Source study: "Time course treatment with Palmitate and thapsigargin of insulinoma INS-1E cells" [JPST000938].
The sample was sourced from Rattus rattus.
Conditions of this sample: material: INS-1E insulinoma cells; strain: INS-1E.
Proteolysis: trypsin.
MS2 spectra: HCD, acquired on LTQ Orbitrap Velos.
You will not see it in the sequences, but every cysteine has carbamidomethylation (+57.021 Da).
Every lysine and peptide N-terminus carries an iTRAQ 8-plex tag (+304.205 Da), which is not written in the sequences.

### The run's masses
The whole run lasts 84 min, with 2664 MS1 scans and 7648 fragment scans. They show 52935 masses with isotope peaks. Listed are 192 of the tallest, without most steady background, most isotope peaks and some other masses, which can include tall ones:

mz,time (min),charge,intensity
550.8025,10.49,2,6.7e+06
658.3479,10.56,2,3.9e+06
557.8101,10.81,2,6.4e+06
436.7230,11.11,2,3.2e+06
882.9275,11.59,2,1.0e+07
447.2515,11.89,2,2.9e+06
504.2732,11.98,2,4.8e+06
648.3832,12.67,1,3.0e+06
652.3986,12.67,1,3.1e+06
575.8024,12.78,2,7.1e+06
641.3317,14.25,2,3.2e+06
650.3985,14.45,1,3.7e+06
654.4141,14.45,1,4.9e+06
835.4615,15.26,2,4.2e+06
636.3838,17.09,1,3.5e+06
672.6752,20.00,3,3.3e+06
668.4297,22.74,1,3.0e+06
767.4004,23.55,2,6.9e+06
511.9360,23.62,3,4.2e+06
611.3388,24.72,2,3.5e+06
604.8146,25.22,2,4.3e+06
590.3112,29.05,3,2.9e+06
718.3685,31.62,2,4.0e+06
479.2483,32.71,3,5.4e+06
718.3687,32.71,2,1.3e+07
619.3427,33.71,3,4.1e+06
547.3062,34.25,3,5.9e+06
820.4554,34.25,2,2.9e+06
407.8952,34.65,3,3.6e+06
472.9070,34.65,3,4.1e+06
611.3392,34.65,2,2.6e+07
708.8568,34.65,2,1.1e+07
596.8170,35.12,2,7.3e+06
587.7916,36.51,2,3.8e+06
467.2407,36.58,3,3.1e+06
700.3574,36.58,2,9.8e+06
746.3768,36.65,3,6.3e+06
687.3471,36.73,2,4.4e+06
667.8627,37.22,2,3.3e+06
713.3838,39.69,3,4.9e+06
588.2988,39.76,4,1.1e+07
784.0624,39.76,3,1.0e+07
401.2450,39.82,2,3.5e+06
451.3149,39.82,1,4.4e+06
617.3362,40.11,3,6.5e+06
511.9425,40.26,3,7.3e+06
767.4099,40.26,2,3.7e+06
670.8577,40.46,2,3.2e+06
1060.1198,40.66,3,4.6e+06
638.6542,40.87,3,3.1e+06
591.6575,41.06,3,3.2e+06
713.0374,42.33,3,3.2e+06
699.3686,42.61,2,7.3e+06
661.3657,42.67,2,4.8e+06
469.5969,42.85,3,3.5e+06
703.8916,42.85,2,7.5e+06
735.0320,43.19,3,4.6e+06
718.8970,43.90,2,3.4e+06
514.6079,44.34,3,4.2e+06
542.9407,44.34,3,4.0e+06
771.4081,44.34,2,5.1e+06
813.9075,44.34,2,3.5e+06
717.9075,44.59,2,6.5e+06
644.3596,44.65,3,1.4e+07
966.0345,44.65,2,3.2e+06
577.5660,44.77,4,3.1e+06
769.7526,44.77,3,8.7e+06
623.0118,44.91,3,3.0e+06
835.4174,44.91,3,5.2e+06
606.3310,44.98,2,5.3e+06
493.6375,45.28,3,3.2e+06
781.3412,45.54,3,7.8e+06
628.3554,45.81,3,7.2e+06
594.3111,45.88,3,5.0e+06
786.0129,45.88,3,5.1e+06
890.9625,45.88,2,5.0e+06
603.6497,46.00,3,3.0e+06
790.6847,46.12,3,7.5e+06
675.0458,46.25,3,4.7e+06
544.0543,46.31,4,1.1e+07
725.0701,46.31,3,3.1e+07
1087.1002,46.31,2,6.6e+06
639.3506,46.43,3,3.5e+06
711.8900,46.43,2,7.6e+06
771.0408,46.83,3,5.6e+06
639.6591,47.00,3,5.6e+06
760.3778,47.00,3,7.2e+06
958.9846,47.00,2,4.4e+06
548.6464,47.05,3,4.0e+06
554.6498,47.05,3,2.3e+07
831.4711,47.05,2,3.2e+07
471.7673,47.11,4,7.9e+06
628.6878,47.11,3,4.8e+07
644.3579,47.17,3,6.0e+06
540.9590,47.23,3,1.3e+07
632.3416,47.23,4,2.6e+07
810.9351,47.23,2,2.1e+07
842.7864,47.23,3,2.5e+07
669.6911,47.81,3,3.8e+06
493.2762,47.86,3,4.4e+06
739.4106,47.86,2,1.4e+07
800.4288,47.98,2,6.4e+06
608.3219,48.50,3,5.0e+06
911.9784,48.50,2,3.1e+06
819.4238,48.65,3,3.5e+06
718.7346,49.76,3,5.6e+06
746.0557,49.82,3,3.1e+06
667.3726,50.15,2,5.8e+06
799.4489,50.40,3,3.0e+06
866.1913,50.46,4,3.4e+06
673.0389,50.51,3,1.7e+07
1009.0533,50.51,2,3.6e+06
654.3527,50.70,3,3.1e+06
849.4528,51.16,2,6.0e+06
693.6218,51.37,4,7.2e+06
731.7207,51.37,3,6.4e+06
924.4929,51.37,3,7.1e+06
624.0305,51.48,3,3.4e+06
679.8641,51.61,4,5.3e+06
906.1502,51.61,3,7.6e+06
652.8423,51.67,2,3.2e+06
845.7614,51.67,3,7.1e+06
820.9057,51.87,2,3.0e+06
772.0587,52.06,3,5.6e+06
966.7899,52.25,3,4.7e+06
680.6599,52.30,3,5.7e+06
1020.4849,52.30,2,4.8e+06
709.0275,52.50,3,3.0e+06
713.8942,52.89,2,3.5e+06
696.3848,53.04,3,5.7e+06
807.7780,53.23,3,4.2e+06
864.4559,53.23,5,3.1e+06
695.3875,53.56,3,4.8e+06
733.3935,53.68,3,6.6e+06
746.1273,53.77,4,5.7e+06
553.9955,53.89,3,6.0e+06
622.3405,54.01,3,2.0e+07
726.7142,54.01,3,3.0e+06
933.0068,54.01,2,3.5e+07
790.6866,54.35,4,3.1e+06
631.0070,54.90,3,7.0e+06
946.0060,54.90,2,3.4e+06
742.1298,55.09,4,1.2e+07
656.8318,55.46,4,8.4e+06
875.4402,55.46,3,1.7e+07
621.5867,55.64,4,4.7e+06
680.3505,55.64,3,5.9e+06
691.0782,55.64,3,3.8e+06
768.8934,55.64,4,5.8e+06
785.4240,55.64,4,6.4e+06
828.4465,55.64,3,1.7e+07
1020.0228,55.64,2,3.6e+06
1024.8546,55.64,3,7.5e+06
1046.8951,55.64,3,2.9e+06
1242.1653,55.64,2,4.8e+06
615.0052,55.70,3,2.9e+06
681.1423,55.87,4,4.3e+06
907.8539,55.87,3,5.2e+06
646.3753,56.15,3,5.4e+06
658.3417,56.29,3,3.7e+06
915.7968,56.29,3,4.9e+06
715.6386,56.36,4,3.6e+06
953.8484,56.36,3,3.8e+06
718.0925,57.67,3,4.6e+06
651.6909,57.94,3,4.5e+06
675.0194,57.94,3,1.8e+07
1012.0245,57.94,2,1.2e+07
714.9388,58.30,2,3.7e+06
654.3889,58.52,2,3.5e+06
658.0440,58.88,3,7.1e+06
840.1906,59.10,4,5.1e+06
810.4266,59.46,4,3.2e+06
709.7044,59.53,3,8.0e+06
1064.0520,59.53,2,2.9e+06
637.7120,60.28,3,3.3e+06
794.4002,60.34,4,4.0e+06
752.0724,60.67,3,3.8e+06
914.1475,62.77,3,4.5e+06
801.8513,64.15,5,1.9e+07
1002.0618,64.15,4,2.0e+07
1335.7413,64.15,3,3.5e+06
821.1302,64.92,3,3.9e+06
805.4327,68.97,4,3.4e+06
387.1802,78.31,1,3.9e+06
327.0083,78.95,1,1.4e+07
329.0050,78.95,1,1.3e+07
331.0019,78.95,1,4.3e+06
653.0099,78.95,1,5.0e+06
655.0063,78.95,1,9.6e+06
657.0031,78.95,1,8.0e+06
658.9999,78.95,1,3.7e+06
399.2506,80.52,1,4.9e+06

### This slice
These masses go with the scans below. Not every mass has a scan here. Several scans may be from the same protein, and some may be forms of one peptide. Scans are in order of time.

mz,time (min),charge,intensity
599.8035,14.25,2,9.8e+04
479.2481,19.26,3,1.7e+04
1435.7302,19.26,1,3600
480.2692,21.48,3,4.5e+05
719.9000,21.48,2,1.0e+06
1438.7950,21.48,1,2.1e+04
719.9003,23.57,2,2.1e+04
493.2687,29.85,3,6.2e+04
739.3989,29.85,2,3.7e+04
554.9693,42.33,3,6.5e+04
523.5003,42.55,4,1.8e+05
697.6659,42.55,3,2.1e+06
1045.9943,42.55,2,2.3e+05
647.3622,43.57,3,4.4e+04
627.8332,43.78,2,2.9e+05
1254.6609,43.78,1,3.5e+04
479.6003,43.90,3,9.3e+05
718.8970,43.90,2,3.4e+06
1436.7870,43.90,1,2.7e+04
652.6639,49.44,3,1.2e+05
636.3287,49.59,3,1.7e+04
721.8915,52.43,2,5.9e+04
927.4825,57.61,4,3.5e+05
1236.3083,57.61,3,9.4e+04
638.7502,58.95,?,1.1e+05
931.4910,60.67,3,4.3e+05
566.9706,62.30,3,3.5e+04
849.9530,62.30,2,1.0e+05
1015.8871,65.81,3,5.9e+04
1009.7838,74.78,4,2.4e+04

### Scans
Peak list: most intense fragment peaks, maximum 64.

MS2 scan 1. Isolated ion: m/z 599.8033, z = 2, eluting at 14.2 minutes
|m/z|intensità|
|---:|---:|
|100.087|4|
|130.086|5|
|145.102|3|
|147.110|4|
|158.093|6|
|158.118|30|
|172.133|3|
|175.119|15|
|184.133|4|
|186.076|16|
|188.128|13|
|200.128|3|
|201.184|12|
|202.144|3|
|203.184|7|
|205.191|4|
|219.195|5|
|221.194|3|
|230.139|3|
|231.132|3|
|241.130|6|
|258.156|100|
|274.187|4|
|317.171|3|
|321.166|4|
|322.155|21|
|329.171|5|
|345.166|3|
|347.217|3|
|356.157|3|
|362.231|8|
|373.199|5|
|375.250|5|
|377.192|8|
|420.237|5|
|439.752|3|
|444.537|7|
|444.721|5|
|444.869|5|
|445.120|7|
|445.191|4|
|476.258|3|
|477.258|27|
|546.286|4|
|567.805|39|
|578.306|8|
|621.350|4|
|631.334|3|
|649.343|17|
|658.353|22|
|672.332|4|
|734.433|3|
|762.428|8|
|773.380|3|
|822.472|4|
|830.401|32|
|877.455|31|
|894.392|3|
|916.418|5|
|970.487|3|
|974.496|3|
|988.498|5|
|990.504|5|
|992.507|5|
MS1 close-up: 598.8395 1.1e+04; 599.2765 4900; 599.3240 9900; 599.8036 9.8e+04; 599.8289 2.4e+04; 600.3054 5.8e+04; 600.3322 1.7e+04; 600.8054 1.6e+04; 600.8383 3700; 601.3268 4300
Explained peaks: {"175.119": "y1", "322.155": "y2", "362.231": "b1", "477.258": "b2", "578.306": "b3", "649.343": "b4", "762.428": "b5", "877.455": "b6", "158.093": "y1-NH3", "258.156": "y2-CH4SO", "658.353": "y6-CH4SO", "773.380": "y7-CH4SO", "631.334": "b4-H2O", "621.350": "a4", "734.433": "a5", "567.805": "precursor-CH4SO++"}
Best candidate: GDTALDM(ox)R
Estimated confidence: 99%
Could also be: -

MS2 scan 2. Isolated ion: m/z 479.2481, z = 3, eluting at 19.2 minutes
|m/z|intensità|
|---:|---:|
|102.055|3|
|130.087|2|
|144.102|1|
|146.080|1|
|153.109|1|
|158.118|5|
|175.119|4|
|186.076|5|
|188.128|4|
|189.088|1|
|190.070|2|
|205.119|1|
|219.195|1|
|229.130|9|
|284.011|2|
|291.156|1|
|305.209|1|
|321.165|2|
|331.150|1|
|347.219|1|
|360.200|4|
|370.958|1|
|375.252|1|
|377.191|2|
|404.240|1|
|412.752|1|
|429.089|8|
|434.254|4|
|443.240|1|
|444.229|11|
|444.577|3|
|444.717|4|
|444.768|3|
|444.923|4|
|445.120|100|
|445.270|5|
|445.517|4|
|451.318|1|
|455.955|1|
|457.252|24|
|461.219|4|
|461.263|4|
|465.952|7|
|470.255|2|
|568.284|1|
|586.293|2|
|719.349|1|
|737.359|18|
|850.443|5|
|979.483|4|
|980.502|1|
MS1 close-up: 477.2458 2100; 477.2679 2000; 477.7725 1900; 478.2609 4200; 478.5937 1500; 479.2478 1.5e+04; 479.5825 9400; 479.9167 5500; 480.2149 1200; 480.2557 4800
Explained peaks: {"175.119": "y1", "360.200": "y4", "457.252": "y5", "229.130": "y5++", "586.293": "y6", "434.254": "b1", "737.359": "b4", "850.443": "b5", "979.483": "b6", "568.284": "y6-H2O", "719.349": "b4-H2O", "102.055": "immonium E", "305.209": "cleaved tag", "980.502": "b6 iso1"}
Best candidate: ESTDLEPGAGR
Estimated confidence: 99%
Could also be: -

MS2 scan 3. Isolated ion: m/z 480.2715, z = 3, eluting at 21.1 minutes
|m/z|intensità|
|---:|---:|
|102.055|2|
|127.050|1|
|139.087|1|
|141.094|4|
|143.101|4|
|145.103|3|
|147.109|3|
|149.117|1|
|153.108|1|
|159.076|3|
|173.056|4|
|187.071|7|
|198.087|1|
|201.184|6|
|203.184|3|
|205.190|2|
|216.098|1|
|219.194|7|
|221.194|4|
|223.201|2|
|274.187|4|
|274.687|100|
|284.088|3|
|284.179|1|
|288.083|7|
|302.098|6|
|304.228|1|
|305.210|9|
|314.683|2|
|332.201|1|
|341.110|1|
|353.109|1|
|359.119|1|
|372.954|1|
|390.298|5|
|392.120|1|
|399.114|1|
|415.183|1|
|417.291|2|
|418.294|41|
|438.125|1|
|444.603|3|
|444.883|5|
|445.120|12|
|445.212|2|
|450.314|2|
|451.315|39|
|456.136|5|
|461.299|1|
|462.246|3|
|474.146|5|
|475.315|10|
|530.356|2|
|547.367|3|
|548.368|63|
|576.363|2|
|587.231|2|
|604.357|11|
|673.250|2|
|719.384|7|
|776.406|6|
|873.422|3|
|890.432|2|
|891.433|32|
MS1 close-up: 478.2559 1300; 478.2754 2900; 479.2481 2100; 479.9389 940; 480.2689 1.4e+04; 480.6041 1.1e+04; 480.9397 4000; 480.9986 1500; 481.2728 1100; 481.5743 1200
Explained peaks: {"451.315": "y1", "548.368": "y2", "274.687": "y2++", "332.201": "y3++", "418.294": "b1", "475.315": "b2", "604.357": "b3", "719.384": "b4", "776.406": "b5", "891.433": "b6", "530.356": "y2-H2O", "873.422": "b6-H2O", "390.298": "a1", "576.363": "a3", "159.076": "internal GE-CO", "173.056": "internal DG", "187.071": "internal GE", "284.088": "internal GED-H2O", "288.083": "internal DGD", "302.098": "internal GED", "359.119": "internal GEDG", "102.055": "immonium E", "305.210": "cleaved tag"}
Best candidate: IGEDGDPK
Estimated confidence: 99%
Could also be: -

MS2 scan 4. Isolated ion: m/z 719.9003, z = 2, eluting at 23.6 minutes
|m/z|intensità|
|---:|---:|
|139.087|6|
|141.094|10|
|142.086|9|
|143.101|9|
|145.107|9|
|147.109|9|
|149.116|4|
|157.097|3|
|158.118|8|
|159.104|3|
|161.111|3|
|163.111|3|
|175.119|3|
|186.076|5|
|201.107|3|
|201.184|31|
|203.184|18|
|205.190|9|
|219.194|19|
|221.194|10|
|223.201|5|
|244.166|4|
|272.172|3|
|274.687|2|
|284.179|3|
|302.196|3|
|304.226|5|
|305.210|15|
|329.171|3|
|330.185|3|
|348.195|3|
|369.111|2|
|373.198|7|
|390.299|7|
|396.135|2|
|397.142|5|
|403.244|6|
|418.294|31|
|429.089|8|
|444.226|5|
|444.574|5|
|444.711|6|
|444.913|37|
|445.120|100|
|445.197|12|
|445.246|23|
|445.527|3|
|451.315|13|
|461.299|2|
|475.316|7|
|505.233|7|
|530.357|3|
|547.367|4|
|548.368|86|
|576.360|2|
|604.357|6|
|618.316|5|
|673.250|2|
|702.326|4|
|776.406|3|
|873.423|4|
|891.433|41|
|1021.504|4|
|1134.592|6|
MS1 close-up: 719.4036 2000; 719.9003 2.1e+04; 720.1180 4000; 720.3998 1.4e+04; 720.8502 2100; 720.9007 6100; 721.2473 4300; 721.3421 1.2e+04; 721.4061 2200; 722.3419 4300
Same neutral mass as scan 3, at another charge, but 2 min later. Recurring here: scan 3's b1, b2, b3, b5, b6, y1 and y2.
Explained peaks: {"451.315": "y1", "548.368": "y2", "1021.504": "y7", "418.294": "b1", "475.316": "b2", "604.357": "b3", "776.406": "b5", "891.433": "b6", "530.357": "y2-H2O", "873.423": "b6-H2O", "390.299": "a1", "576.360": "a3", "305.210": "cleaved tag"}
Best candidate: IGEDGDPK
Estimated confidence: 99%
Could also be: -

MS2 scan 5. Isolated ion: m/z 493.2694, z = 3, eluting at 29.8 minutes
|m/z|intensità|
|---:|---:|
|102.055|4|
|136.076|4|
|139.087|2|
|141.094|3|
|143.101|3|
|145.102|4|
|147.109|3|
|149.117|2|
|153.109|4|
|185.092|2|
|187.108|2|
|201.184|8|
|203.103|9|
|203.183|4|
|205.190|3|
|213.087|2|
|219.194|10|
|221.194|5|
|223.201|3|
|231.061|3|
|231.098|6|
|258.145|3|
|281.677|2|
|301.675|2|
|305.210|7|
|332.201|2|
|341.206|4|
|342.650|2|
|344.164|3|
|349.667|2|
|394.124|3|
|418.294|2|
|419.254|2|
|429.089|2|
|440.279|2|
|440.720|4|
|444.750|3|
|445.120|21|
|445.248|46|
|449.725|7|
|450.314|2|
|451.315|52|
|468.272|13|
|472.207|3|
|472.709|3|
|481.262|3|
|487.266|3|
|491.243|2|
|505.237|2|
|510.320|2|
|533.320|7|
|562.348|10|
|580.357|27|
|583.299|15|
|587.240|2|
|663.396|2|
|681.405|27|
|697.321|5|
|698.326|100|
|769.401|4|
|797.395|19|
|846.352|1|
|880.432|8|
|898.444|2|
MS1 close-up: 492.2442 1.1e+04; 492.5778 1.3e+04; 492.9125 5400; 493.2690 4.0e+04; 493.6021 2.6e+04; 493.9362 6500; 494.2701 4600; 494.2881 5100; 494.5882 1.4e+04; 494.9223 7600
Explained peaks: {"451.315": "y1", "580.357": "y2", "681.405": "y3", "341.206": "y3++", "468.272": "b1", "583.299": "b2", "698.326": "b3", "797.395": "b4", "898.444": "b5", "562.348": "y2-H2O", "281.677": "y2-H2O++", "663.396": "y3-H2O", "332.201": "y3-H2O++", "880.432": "b5-H2O", "440.279": "a1", "769.401": "a4", "487.266": "precursor-H2O+++", "203.103": "internal TE-CO", "213.087": "internal TE-H2O", "231.061": "internal DD", "231.098": "internal TE", "102.055": "immonium E", "136.076": "immonium Y", "305.210": "cleaved tag"}
Best candidate: YDDVTEK
Estimated confidence: 99%
Could also be: -

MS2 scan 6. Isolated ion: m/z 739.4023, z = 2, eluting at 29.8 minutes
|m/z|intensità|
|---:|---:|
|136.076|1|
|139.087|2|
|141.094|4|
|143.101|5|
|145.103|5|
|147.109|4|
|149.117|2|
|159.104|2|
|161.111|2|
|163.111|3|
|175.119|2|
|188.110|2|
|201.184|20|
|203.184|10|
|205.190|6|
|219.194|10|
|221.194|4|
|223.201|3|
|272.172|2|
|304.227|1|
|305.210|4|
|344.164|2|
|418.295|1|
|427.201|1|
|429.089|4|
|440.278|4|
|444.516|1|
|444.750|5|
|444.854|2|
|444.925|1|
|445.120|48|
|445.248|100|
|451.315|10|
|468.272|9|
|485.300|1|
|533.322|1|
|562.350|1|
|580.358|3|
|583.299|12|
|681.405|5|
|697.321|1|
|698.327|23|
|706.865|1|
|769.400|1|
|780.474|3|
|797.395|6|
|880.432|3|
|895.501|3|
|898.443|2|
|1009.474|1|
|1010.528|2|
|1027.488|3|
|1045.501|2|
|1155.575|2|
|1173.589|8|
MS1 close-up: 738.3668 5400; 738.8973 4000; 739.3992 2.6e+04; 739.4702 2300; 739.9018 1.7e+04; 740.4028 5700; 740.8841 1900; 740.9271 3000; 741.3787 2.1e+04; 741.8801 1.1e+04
Same neutral mass as scan 5, at another charge and at about the same time. Recurring here: scan 5's b1, b2, b3, b4, b5, y1, y2 and y3.
Explained peaks: {"451.315": "y1", "580.358": "y2", "681.405": "y3", "780.474": "y4", "895.501": "y5", "1010.528": "y6", "468.272": "b1", "583.299": "b2", "698.327": "b3", "797.395": "b4", "898.443": "b5", "1027.488": "b6", "562.350": "y2-H2O", "880.432": "b5-H2O", "1009.474": "b6-H2O", "440.278": "a1", "769.400": "a4", "136.076": "immonium Y", "305.210": "cleaved tag"}
Best candidate: YDDVTEK
Estimated confidence: 99%
Could also be: -

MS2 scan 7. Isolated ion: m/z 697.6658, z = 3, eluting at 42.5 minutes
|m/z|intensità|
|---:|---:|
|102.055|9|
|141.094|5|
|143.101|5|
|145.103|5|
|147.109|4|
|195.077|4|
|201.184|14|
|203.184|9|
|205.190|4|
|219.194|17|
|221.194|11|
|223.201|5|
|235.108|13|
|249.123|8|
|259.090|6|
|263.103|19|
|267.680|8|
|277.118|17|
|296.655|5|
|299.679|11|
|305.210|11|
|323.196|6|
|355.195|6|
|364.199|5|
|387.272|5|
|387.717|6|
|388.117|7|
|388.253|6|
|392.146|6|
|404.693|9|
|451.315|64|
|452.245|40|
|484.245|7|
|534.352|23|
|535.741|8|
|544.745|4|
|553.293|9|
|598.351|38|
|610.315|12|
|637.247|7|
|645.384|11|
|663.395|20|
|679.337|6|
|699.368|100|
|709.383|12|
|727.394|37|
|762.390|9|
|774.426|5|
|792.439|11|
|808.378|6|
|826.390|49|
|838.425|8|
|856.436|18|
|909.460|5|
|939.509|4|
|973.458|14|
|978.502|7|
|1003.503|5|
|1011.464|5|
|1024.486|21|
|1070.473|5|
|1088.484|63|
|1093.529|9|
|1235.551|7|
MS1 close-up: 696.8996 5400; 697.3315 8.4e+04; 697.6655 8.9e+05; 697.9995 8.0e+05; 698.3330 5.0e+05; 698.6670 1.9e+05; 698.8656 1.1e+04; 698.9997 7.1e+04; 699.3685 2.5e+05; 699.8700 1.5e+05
Explained peaks: {"451.315": "y1", "598.351": "y2", "299.679": "y2++", "727.394": "y3", "364.199": "y3++", "856.436": "y4", "1003.503": "y5", "452.245": "b1", "553.293": "b2", "610.315": "b3", "826.390": "b5", "973.458": "b6", "1088.484": "b7", "1235.551": "b8", "534.352": "y2-CH4SO", "267.680": "y2-CH4SO++", "663.395": "y3-CH4SO", "709.383": "y3-H2O", "355.195": "y3-H2O++", "792.439": "y4-CH4SO", "838.425": "y4-H2O", "939.509": "y5-CH4SO", "679.337": "b4-H2O", "762.390": "b5-CH4SO", "808.378": "b5-H2O", "909.460": "b6-CH4SO", "1024.486": "b7-CH4SO", "1070.473": "b7-H2O", "235.108": "internal FD-CO", "249.123": "internal EF-CO", "259.090": "internal EE", "263.103": "internal FD", "277.118": "internal EF", "392.146": "internal EFD", "102.055": "immonium E", "305.210": "cleaved tag"}
Best candidate: M(ox)TGSEFDFEEM(ox)K
Estimated confidence: 99%
Could also be: -

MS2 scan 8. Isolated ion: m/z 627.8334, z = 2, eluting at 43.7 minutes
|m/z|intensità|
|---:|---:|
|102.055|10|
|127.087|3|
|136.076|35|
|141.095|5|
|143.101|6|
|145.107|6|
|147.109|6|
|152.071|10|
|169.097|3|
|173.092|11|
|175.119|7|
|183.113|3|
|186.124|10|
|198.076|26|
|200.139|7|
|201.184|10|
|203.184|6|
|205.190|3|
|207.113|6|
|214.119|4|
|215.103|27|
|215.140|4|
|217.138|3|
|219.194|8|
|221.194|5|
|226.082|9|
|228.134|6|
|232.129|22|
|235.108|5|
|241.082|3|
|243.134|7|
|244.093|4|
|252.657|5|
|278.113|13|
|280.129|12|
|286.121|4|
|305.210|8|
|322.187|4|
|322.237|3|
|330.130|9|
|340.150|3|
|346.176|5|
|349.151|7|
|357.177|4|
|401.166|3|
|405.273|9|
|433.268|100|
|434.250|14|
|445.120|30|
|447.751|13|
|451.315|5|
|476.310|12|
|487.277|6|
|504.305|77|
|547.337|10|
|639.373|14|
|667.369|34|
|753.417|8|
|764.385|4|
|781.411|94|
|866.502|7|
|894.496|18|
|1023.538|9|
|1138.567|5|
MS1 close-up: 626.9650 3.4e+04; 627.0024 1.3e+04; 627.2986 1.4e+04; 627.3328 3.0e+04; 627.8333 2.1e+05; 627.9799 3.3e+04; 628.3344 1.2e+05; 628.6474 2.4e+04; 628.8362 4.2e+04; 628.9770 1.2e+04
Explained peaks: {"232.129": "y2", "433.268": "b1", "504.305": "b2", "667.369": "b3", "781.411": "b4", "894.496": "b5", "1023.538": "b6", "214.119": "y2-H2O", "215.103": "y2-NH3", "487.277": "b2-NH3", "764.385": "b4-NH3", "405.273": "a1", "476.310": "a2", "639.373": "a3", "753.417": "a4", "866.502": "a5", "200.139": "internal NL-CO", "207.113": "internal AY-CO", "215.140": "internal LE-CO", "226.082": "internal EN-H2O", "228.134": "internal NL", "235.108": "internal AY", "243.134": "internal LE", "244.093": "internal EN", "278.113": "internal YN", "349.151": "internal AYN", "357.177": "internal NLE", "102.055": "immonium E", "136.076": "immonium Y", "305.210": "cleaved tag"}
Best candidate: QAYNLENV
Estimated confidence: 99%
Could also be: -

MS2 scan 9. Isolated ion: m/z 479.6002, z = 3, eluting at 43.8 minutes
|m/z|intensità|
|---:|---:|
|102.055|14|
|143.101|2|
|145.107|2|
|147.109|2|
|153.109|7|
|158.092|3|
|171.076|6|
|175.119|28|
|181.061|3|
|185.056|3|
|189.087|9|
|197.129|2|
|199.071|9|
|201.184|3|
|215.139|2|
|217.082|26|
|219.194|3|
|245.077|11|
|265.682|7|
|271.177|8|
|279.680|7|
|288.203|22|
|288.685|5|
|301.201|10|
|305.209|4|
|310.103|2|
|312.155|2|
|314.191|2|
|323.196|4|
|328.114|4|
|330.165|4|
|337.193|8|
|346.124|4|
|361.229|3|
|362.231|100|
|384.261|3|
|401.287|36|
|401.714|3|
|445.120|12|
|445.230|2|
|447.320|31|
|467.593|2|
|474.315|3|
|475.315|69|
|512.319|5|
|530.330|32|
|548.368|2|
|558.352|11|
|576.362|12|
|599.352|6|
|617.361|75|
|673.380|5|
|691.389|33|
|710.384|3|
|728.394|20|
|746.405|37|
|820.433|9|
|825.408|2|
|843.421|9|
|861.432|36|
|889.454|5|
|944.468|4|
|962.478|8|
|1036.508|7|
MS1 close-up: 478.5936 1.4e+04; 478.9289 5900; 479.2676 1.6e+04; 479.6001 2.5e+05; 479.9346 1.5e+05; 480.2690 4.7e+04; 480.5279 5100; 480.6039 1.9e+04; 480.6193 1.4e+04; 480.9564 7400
Explained peaks: {"175.119": "y1", "288.203": "y2", "401.287": "y3", "530.330": "y4", "617.361": "y5", "746.405": "y6", "861.432": "y7", "962.478": "y8", "362.231": "b1", "475.315": "b2", "576.362": "b3", "691.389": "b4", "820.433": "b5", "1036.508": "b7", "158.092": "y1-NH3", "271.177": "y2-NH3", "384.261": "y3-NH3", "512.319": "y4-H2O", "599.352": "y5-H2O", "728.394": "y6-H2O", "843.421": "y7-H2O", "944.468": "y8-H2O", "558.352": "b3-H2O", "673.380": "b4-H2O", "889.454": "b6-H2O", "447.320": "a2", "548.368": "a3", "189.087": "internal TD-CO", "197.129": "internal LT-H2O", "199.071": "internal TD-H2O", "215.139": "internal LT", "217.082": "internal TD", "245.077": "internal DE", "312.155": "internal LTD-H2O", "328.114": "internal TDE-H2O", "330.165": "internal LTD", "346.124": "internal TDE", "102.055": "immonium E", "305.209": "cleaved tag"}
Best candidate: GLTDESEILR
Estimated confidence: 99%
Could also be: -

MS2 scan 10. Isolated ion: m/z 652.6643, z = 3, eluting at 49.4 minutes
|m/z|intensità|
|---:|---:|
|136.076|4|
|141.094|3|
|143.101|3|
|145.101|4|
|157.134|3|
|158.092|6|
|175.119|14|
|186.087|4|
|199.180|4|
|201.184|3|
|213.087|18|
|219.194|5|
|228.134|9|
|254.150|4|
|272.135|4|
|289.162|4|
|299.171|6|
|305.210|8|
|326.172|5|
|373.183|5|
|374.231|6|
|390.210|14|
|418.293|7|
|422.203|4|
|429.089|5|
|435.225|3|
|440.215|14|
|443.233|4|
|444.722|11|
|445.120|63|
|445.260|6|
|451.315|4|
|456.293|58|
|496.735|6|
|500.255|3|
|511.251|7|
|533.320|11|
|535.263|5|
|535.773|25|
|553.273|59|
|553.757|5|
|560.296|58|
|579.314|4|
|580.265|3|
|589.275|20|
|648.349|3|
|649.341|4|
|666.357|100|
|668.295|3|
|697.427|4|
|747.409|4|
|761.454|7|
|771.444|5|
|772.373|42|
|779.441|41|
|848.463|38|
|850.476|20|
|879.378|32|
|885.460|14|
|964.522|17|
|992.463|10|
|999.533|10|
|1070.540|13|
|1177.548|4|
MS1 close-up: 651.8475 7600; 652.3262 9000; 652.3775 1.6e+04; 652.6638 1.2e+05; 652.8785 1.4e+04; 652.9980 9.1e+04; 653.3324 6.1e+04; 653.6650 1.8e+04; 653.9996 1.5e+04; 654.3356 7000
Explained peaks: {"175.119": "y1", "289.162": "y2", "390.210": "y3", "553.273": "y4", "666.357": "y5", "779.441": "y6", "850.476": "y7", "964.522": "y8", "879.378": "b5", "992.463": "b6", "1177.548": "b8", "158.092": "y1-NH3", "272.135": "y2-NH3", "373.183": "y3-NH3", "535.263": "y4-H2O", "648.349": "y5-H2O", "299.171": "internal LNA", "136.076": "immonium Y", "305.210": "cleaved tag"}
Best candidate: CADP(ox)DLNAILYTNR
Estimated confidence: 70%
Could also be: -

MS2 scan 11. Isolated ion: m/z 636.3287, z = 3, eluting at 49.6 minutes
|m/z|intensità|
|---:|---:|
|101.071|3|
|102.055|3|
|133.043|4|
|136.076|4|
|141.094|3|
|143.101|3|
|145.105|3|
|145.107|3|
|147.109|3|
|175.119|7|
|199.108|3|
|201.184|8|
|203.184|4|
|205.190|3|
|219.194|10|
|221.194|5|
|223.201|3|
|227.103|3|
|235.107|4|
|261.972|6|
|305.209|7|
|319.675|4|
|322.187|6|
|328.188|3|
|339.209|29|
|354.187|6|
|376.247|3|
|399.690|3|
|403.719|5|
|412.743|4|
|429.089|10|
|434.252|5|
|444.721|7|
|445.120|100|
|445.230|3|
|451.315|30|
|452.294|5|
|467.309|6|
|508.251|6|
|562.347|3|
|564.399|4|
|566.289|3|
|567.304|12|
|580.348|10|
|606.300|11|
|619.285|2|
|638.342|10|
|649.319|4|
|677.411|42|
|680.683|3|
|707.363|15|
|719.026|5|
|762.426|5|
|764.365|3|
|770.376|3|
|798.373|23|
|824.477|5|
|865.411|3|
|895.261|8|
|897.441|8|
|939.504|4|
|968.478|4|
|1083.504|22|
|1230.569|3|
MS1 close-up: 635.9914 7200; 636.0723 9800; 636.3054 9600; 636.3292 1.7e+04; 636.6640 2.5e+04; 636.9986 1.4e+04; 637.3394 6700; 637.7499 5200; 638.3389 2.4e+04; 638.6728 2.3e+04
Explained peaks: {"451.315": "y1", "677.411": "y3", "339.209": "y3++", "824.477": "y4", "412.743": "y4++", "939.504": "y5", "567.304": "b2", "638.342": "b3", "798.373": "b4", "897.441": "b5", "968.478": "b6", "1083.504": "b7", "1230.569": "b8", "562.347": "y2-H2O", "770.376": "a4", "102.055": "immonium E", "133.043": "immonium C(cam)", "305.209": "cleaved tag"}
Best candidate: FDACVADFPEK
Estimated confidence: 99%
Could also be: -

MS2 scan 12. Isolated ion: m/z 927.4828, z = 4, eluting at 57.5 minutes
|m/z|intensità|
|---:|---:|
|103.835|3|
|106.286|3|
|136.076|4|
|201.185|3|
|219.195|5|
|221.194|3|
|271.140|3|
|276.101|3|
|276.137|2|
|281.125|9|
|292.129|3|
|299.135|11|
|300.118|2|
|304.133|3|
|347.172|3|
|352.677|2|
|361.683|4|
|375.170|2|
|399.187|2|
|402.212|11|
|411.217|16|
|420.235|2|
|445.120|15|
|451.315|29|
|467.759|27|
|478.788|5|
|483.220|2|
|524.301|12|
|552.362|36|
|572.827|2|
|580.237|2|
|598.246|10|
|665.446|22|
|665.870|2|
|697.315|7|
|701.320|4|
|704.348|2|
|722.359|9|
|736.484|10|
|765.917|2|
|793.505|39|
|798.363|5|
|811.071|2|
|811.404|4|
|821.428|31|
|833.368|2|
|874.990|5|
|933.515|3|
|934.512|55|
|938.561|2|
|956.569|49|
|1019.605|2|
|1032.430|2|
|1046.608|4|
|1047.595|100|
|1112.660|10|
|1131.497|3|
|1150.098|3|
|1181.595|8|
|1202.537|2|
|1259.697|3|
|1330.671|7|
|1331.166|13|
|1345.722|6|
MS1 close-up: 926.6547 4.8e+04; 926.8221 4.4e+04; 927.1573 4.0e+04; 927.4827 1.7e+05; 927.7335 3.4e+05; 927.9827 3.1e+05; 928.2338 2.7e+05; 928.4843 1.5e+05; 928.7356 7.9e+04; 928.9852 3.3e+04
Explained peaks: {"451.315": "y1", "552.362": "y2", "665.446": "y3", "736.484": "y4", "793.505": "y5", "956.569": "y6", "478.788": "y6++", "1112.660": "y8", "1259.697": "y9", "665.870": "y10++", "1181.595": "y20++", "1330.671": "y23++", "420.235": "b1", "722.359": "b4", "821.428": "b5", "934.512": "b6", "1047.595": "b7", "1345.722": "b10", "938.561": "y6-H2O", "704.348": "b4-H2O", "1019.605": "a7", "271.140": "internal AQA", "276.101": "internal AM(ox)G", "281.125": "internal PSN-H2O", "292.129": "internal YGA", "299.135": "internal PSN", "300.118": "internal PSD", "304.133": "internal M(ox)GV", "375.170": "internal AM(ox)GV", "399.187": "internal PSDV", "483.220": "internal PSNPS", "598.246": "internal PSNPSD", "136.076": "immonium Y", "1331.166": "y23++ iso1"}
Best candidate: DSNTVLLPSNPSDVTSM(ox)VAQAM(ox)GVYGALTK
Estimated confidence: 99%
Could also be: -

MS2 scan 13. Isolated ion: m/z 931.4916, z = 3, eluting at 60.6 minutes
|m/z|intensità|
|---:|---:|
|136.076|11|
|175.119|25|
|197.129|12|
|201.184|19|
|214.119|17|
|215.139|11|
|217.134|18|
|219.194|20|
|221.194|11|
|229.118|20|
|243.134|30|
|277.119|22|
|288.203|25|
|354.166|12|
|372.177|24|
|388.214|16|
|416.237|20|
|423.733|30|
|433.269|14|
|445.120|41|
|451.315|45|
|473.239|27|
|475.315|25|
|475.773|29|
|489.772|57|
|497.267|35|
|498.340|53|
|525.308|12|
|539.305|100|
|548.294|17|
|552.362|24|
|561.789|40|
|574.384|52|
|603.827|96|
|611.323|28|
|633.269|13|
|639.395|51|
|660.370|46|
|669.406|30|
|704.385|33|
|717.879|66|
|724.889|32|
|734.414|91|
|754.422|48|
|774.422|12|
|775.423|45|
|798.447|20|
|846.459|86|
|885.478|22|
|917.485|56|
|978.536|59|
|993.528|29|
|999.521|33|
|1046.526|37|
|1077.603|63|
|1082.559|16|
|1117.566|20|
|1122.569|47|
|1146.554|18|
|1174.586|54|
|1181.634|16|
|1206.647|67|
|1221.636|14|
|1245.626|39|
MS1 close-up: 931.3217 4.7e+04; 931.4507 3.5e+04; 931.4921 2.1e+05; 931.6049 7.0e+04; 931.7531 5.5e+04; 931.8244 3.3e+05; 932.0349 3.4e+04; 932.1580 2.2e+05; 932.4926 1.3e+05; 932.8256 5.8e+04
Explained peaks: no assignments
Best candidate: unknown

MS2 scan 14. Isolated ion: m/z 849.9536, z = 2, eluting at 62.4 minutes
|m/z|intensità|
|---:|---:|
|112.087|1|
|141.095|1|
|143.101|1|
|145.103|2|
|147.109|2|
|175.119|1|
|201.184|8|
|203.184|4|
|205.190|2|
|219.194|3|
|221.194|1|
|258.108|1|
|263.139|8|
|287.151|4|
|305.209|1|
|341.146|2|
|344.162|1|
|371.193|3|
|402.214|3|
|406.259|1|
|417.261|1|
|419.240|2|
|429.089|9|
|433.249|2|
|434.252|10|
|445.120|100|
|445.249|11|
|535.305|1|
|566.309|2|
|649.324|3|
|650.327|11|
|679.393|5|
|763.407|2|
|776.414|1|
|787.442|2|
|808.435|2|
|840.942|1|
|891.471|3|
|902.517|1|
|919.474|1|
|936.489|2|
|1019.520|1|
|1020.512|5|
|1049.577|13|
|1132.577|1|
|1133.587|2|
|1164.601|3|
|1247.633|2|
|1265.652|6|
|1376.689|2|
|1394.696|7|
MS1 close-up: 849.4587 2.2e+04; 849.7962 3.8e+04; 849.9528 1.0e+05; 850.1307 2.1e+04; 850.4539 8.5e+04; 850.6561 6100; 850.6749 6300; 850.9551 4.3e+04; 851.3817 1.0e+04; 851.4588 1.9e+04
Explained peaks: {"263.139": "y2", "419.240": "y3", "566.309": "y4", "679.393": "y5", "808.435": "y6", "936.489": "y7", "1049.577": "y8", "1164.601": "y9", "1265.652": "y10", "434.252": "b1", "535.305": "b2", "650.327": "b3", "763.407": "b4", "891.471": "b5", "1020.512": "b6", "1133.587": "b7", "402.214": "y3-NH3", "919.474": "y7-NH3", "1247.633": "y10-H2O", "406.259": "a1", "840.942": "precursor-H2O++", "371.193": "internal LQE", "417.261": "internal LFR", "112.087": "immonium R-NH3", "305.209": "cleaved tag"}
Best candidate: ETDLQELFRPF
Estimated confidence: 99%
Could also be: -

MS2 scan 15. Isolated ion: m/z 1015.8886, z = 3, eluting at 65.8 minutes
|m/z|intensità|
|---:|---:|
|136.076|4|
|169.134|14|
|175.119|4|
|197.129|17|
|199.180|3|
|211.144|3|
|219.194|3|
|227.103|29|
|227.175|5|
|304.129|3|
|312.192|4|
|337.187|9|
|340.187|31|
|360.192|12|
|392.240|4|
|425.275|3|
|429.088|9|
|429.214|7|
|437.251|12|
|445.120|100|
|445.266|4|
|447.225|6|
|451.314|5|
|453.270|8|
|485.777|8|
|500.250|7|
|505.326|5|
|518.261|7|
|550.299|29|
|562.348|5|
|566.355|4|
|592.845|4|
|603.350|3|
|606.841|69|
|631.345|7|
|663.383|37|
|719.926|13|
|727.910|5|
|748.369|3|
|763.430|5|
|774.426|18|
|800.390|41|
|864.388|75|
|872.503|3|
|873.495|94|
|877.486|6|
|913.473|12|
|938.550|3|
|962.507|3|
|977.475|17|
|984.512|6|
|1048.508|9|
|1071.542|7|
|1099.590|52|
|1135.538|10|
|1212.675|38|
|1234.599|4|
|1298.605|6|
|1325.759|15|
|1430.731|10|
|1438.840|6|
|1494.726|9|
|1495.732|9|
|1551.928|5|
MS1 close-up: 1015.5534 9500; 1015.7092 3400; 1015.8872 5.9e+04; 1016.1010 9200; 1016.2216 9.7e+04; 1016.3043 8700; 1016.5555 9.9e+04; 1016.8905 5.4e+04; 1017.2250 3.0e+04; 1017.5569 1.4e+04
Explained peaks: {"175.119": "y1", "864.388": "y7", "977.475": "y8", "1048.508": "y9", "1135.538": "y10", "1298.605": "y11", "1494.726": "y13", "392.240": "b1", "505.326": "b2", "562.348": "b3", "774.426": "b5", "873.495": "b6", "1099.590": "b8", "1212.675": "b9", "1325.759": "b10", "1438.840": "b11", "1551.928": "b12", "800.390": "y7-CH4SO", "913.473": "y8-CH4SO", "984.512": "y9-CH4SO", "1071.542": "y10-CH4SO", "1234.599": "y11-CH4SO", "1430.731": "y13-CH4SO", "340.187": "internal PEL", "360.192": "internal PVY", "447.225": "internal PVYS", "453.270": "internal PELI", "518.261": "internal PVYSA", "566.355": "internal PELII", "631.345": "internal PVYSAL", "136.076": "immonium Y", "1495.732": "y13 iso1"}
Best candidate: SLGPDVPELIILPVYSALPSEM(ox)QTR
Estimated confidence: 99%
Could also be: -

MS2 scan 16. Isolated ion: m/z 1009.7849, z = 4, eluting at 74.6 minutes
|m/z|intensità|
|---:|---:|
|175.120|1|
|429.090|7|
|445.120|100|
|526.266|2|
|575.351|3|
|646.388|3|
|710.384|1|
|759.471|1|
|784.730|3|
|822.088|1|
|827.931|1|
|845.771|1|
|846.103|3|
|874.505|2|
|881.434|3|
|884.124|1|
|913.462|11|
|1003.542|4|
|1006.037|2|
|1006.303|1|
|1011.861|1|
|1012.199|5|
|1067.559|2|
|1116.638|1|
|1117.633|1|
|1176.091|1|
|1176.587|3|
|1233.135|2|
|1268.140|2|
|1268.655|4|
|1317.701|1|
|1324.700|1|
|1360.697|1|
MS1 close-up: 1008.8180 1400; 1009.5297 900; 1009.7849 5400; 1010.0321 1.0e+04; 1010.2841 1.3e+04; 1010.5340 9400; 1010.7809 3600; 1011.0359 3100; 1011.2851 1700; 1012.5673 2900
Explained peaks: {"175.120": "y1", "575.351": "y5", "646.388": "y6", "759.471": "y7", "874.505": "y8", "1003.542": "y9", "1317.701": "y12", "881.434": "b6", "827.931": "b10++", "913.462": "b12++", "1176.091": "b16++", "1324.700": "b19++", "526.266": "internal PPLW(diox)", "710.384": "internal PPLW(diox)LA", "1176.587": "b16++ iso1"}
Best candidate: GADM(ox)SVPDEKGNPPLW(diox)LALASNLEDIASTLVR
Estimated confidence: 35%
Could also be: -

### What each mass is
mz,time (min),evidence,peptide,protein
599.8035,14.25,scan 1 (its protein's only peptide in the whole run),GDTALDM(ox)R,Rad50 (rests on one peptide)
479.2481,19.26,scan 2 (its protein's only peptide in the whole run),ESTDLEPGAGR,Dock8 (rests on one peptide)
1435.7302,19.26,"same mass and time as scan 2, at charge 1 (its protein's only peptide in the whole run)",ESTDLEPGAGR,Dock8 (rests on one peptide)
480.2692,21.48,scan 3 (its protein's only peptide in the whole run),IGEDGDPK,Rwdd4 (rests on one peptide)
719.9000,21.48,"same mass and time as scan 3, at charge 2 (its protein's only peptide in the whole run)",IGEDGDPK,Rwdd4 (rests on one peptide)
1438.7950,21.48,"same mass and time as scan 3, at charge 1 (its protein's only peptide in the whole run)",IGEDGDPK,Rwdd4 (rests on one peptide)
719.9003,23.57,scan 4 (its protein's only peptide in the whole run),IGEDGDPK,Rwdd4 (rests on one peptide)
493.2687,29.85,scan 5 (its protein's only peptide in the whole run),YDDVTEK,Bcap31 (rests on one peptide)
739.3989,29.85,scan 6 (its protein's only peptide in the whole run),YDDVTEK,Bcap31 (rests on one peptide)
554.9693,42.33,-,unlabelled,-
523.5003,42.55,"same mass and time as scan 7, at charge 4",M(ox)TGSEFDFEEM(ox)K,Gdi2
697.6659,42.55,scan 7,M(ox)TGSEFDFEEM(ox)K,Gdi2
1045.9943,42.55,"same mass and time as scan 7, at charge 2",M(ox)TGSEFDFEEM(ox)K,Gdi2
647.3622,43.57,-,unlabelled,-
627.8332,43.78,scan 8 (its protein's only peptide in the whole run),QAYNLENV,Pbrm1 (rests on one peptide)
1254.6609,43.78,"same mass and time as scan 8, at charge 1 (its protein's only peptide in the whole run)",QAYNLENV,Pbrm1 (rests on one peptide)
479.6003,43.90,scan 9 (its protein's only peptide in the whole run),GLTDESEILR,Hid1 (rests on one peptide)
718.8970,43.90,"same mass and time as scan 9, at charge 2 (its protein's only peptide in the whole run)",GLTDESEILR,Hid1 (rests on one peptide)
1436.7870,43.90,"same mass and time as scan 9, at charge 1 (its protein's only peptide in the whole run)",GLTDESEILR,Hid1 (rests on one peptide)
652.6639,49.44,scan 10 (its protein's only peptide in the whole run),CADP(ox)DLNAILYTNR (uncertain),"Ttc4, if the peptide is right (rests on one peptide)"
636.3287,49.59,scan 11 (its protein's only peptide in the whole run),FDACVADFPEK,Snx17 (rests on one peptide)
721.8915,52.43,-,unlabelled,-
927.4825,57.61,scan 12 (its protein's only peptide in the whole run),DSNTVLLPSNPSDVTSM(ox)VAQAM(ox)GVYGALTK,Stoml2 (rests on one peptide)
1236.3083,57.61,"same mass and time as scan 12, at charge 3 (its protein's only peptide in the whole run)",DSNTVLLPSNPSDVTSM(ox)VAQAM(ox)GVYGALTK,Stoml2 (rests on one peptide)
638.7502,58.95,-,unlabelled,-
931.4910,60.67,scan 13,unlabelled,-
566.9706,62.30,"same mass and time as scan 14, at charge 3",ETDLQELFRPF,Eif3g
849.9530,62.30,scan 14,ETDLQELFRPF,Eif3g
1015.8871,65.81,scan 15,SLGPDVPELIILPVYSALPSEM(ox)QTR,Dhx8
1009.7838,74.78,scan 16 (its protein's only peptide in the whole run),GADM(ox)SVPDEKGNPPLW(diox)LALASNLEDIASTLVR (only a guess),"Ankfy1, if the peptide is right (rests on one peptide)"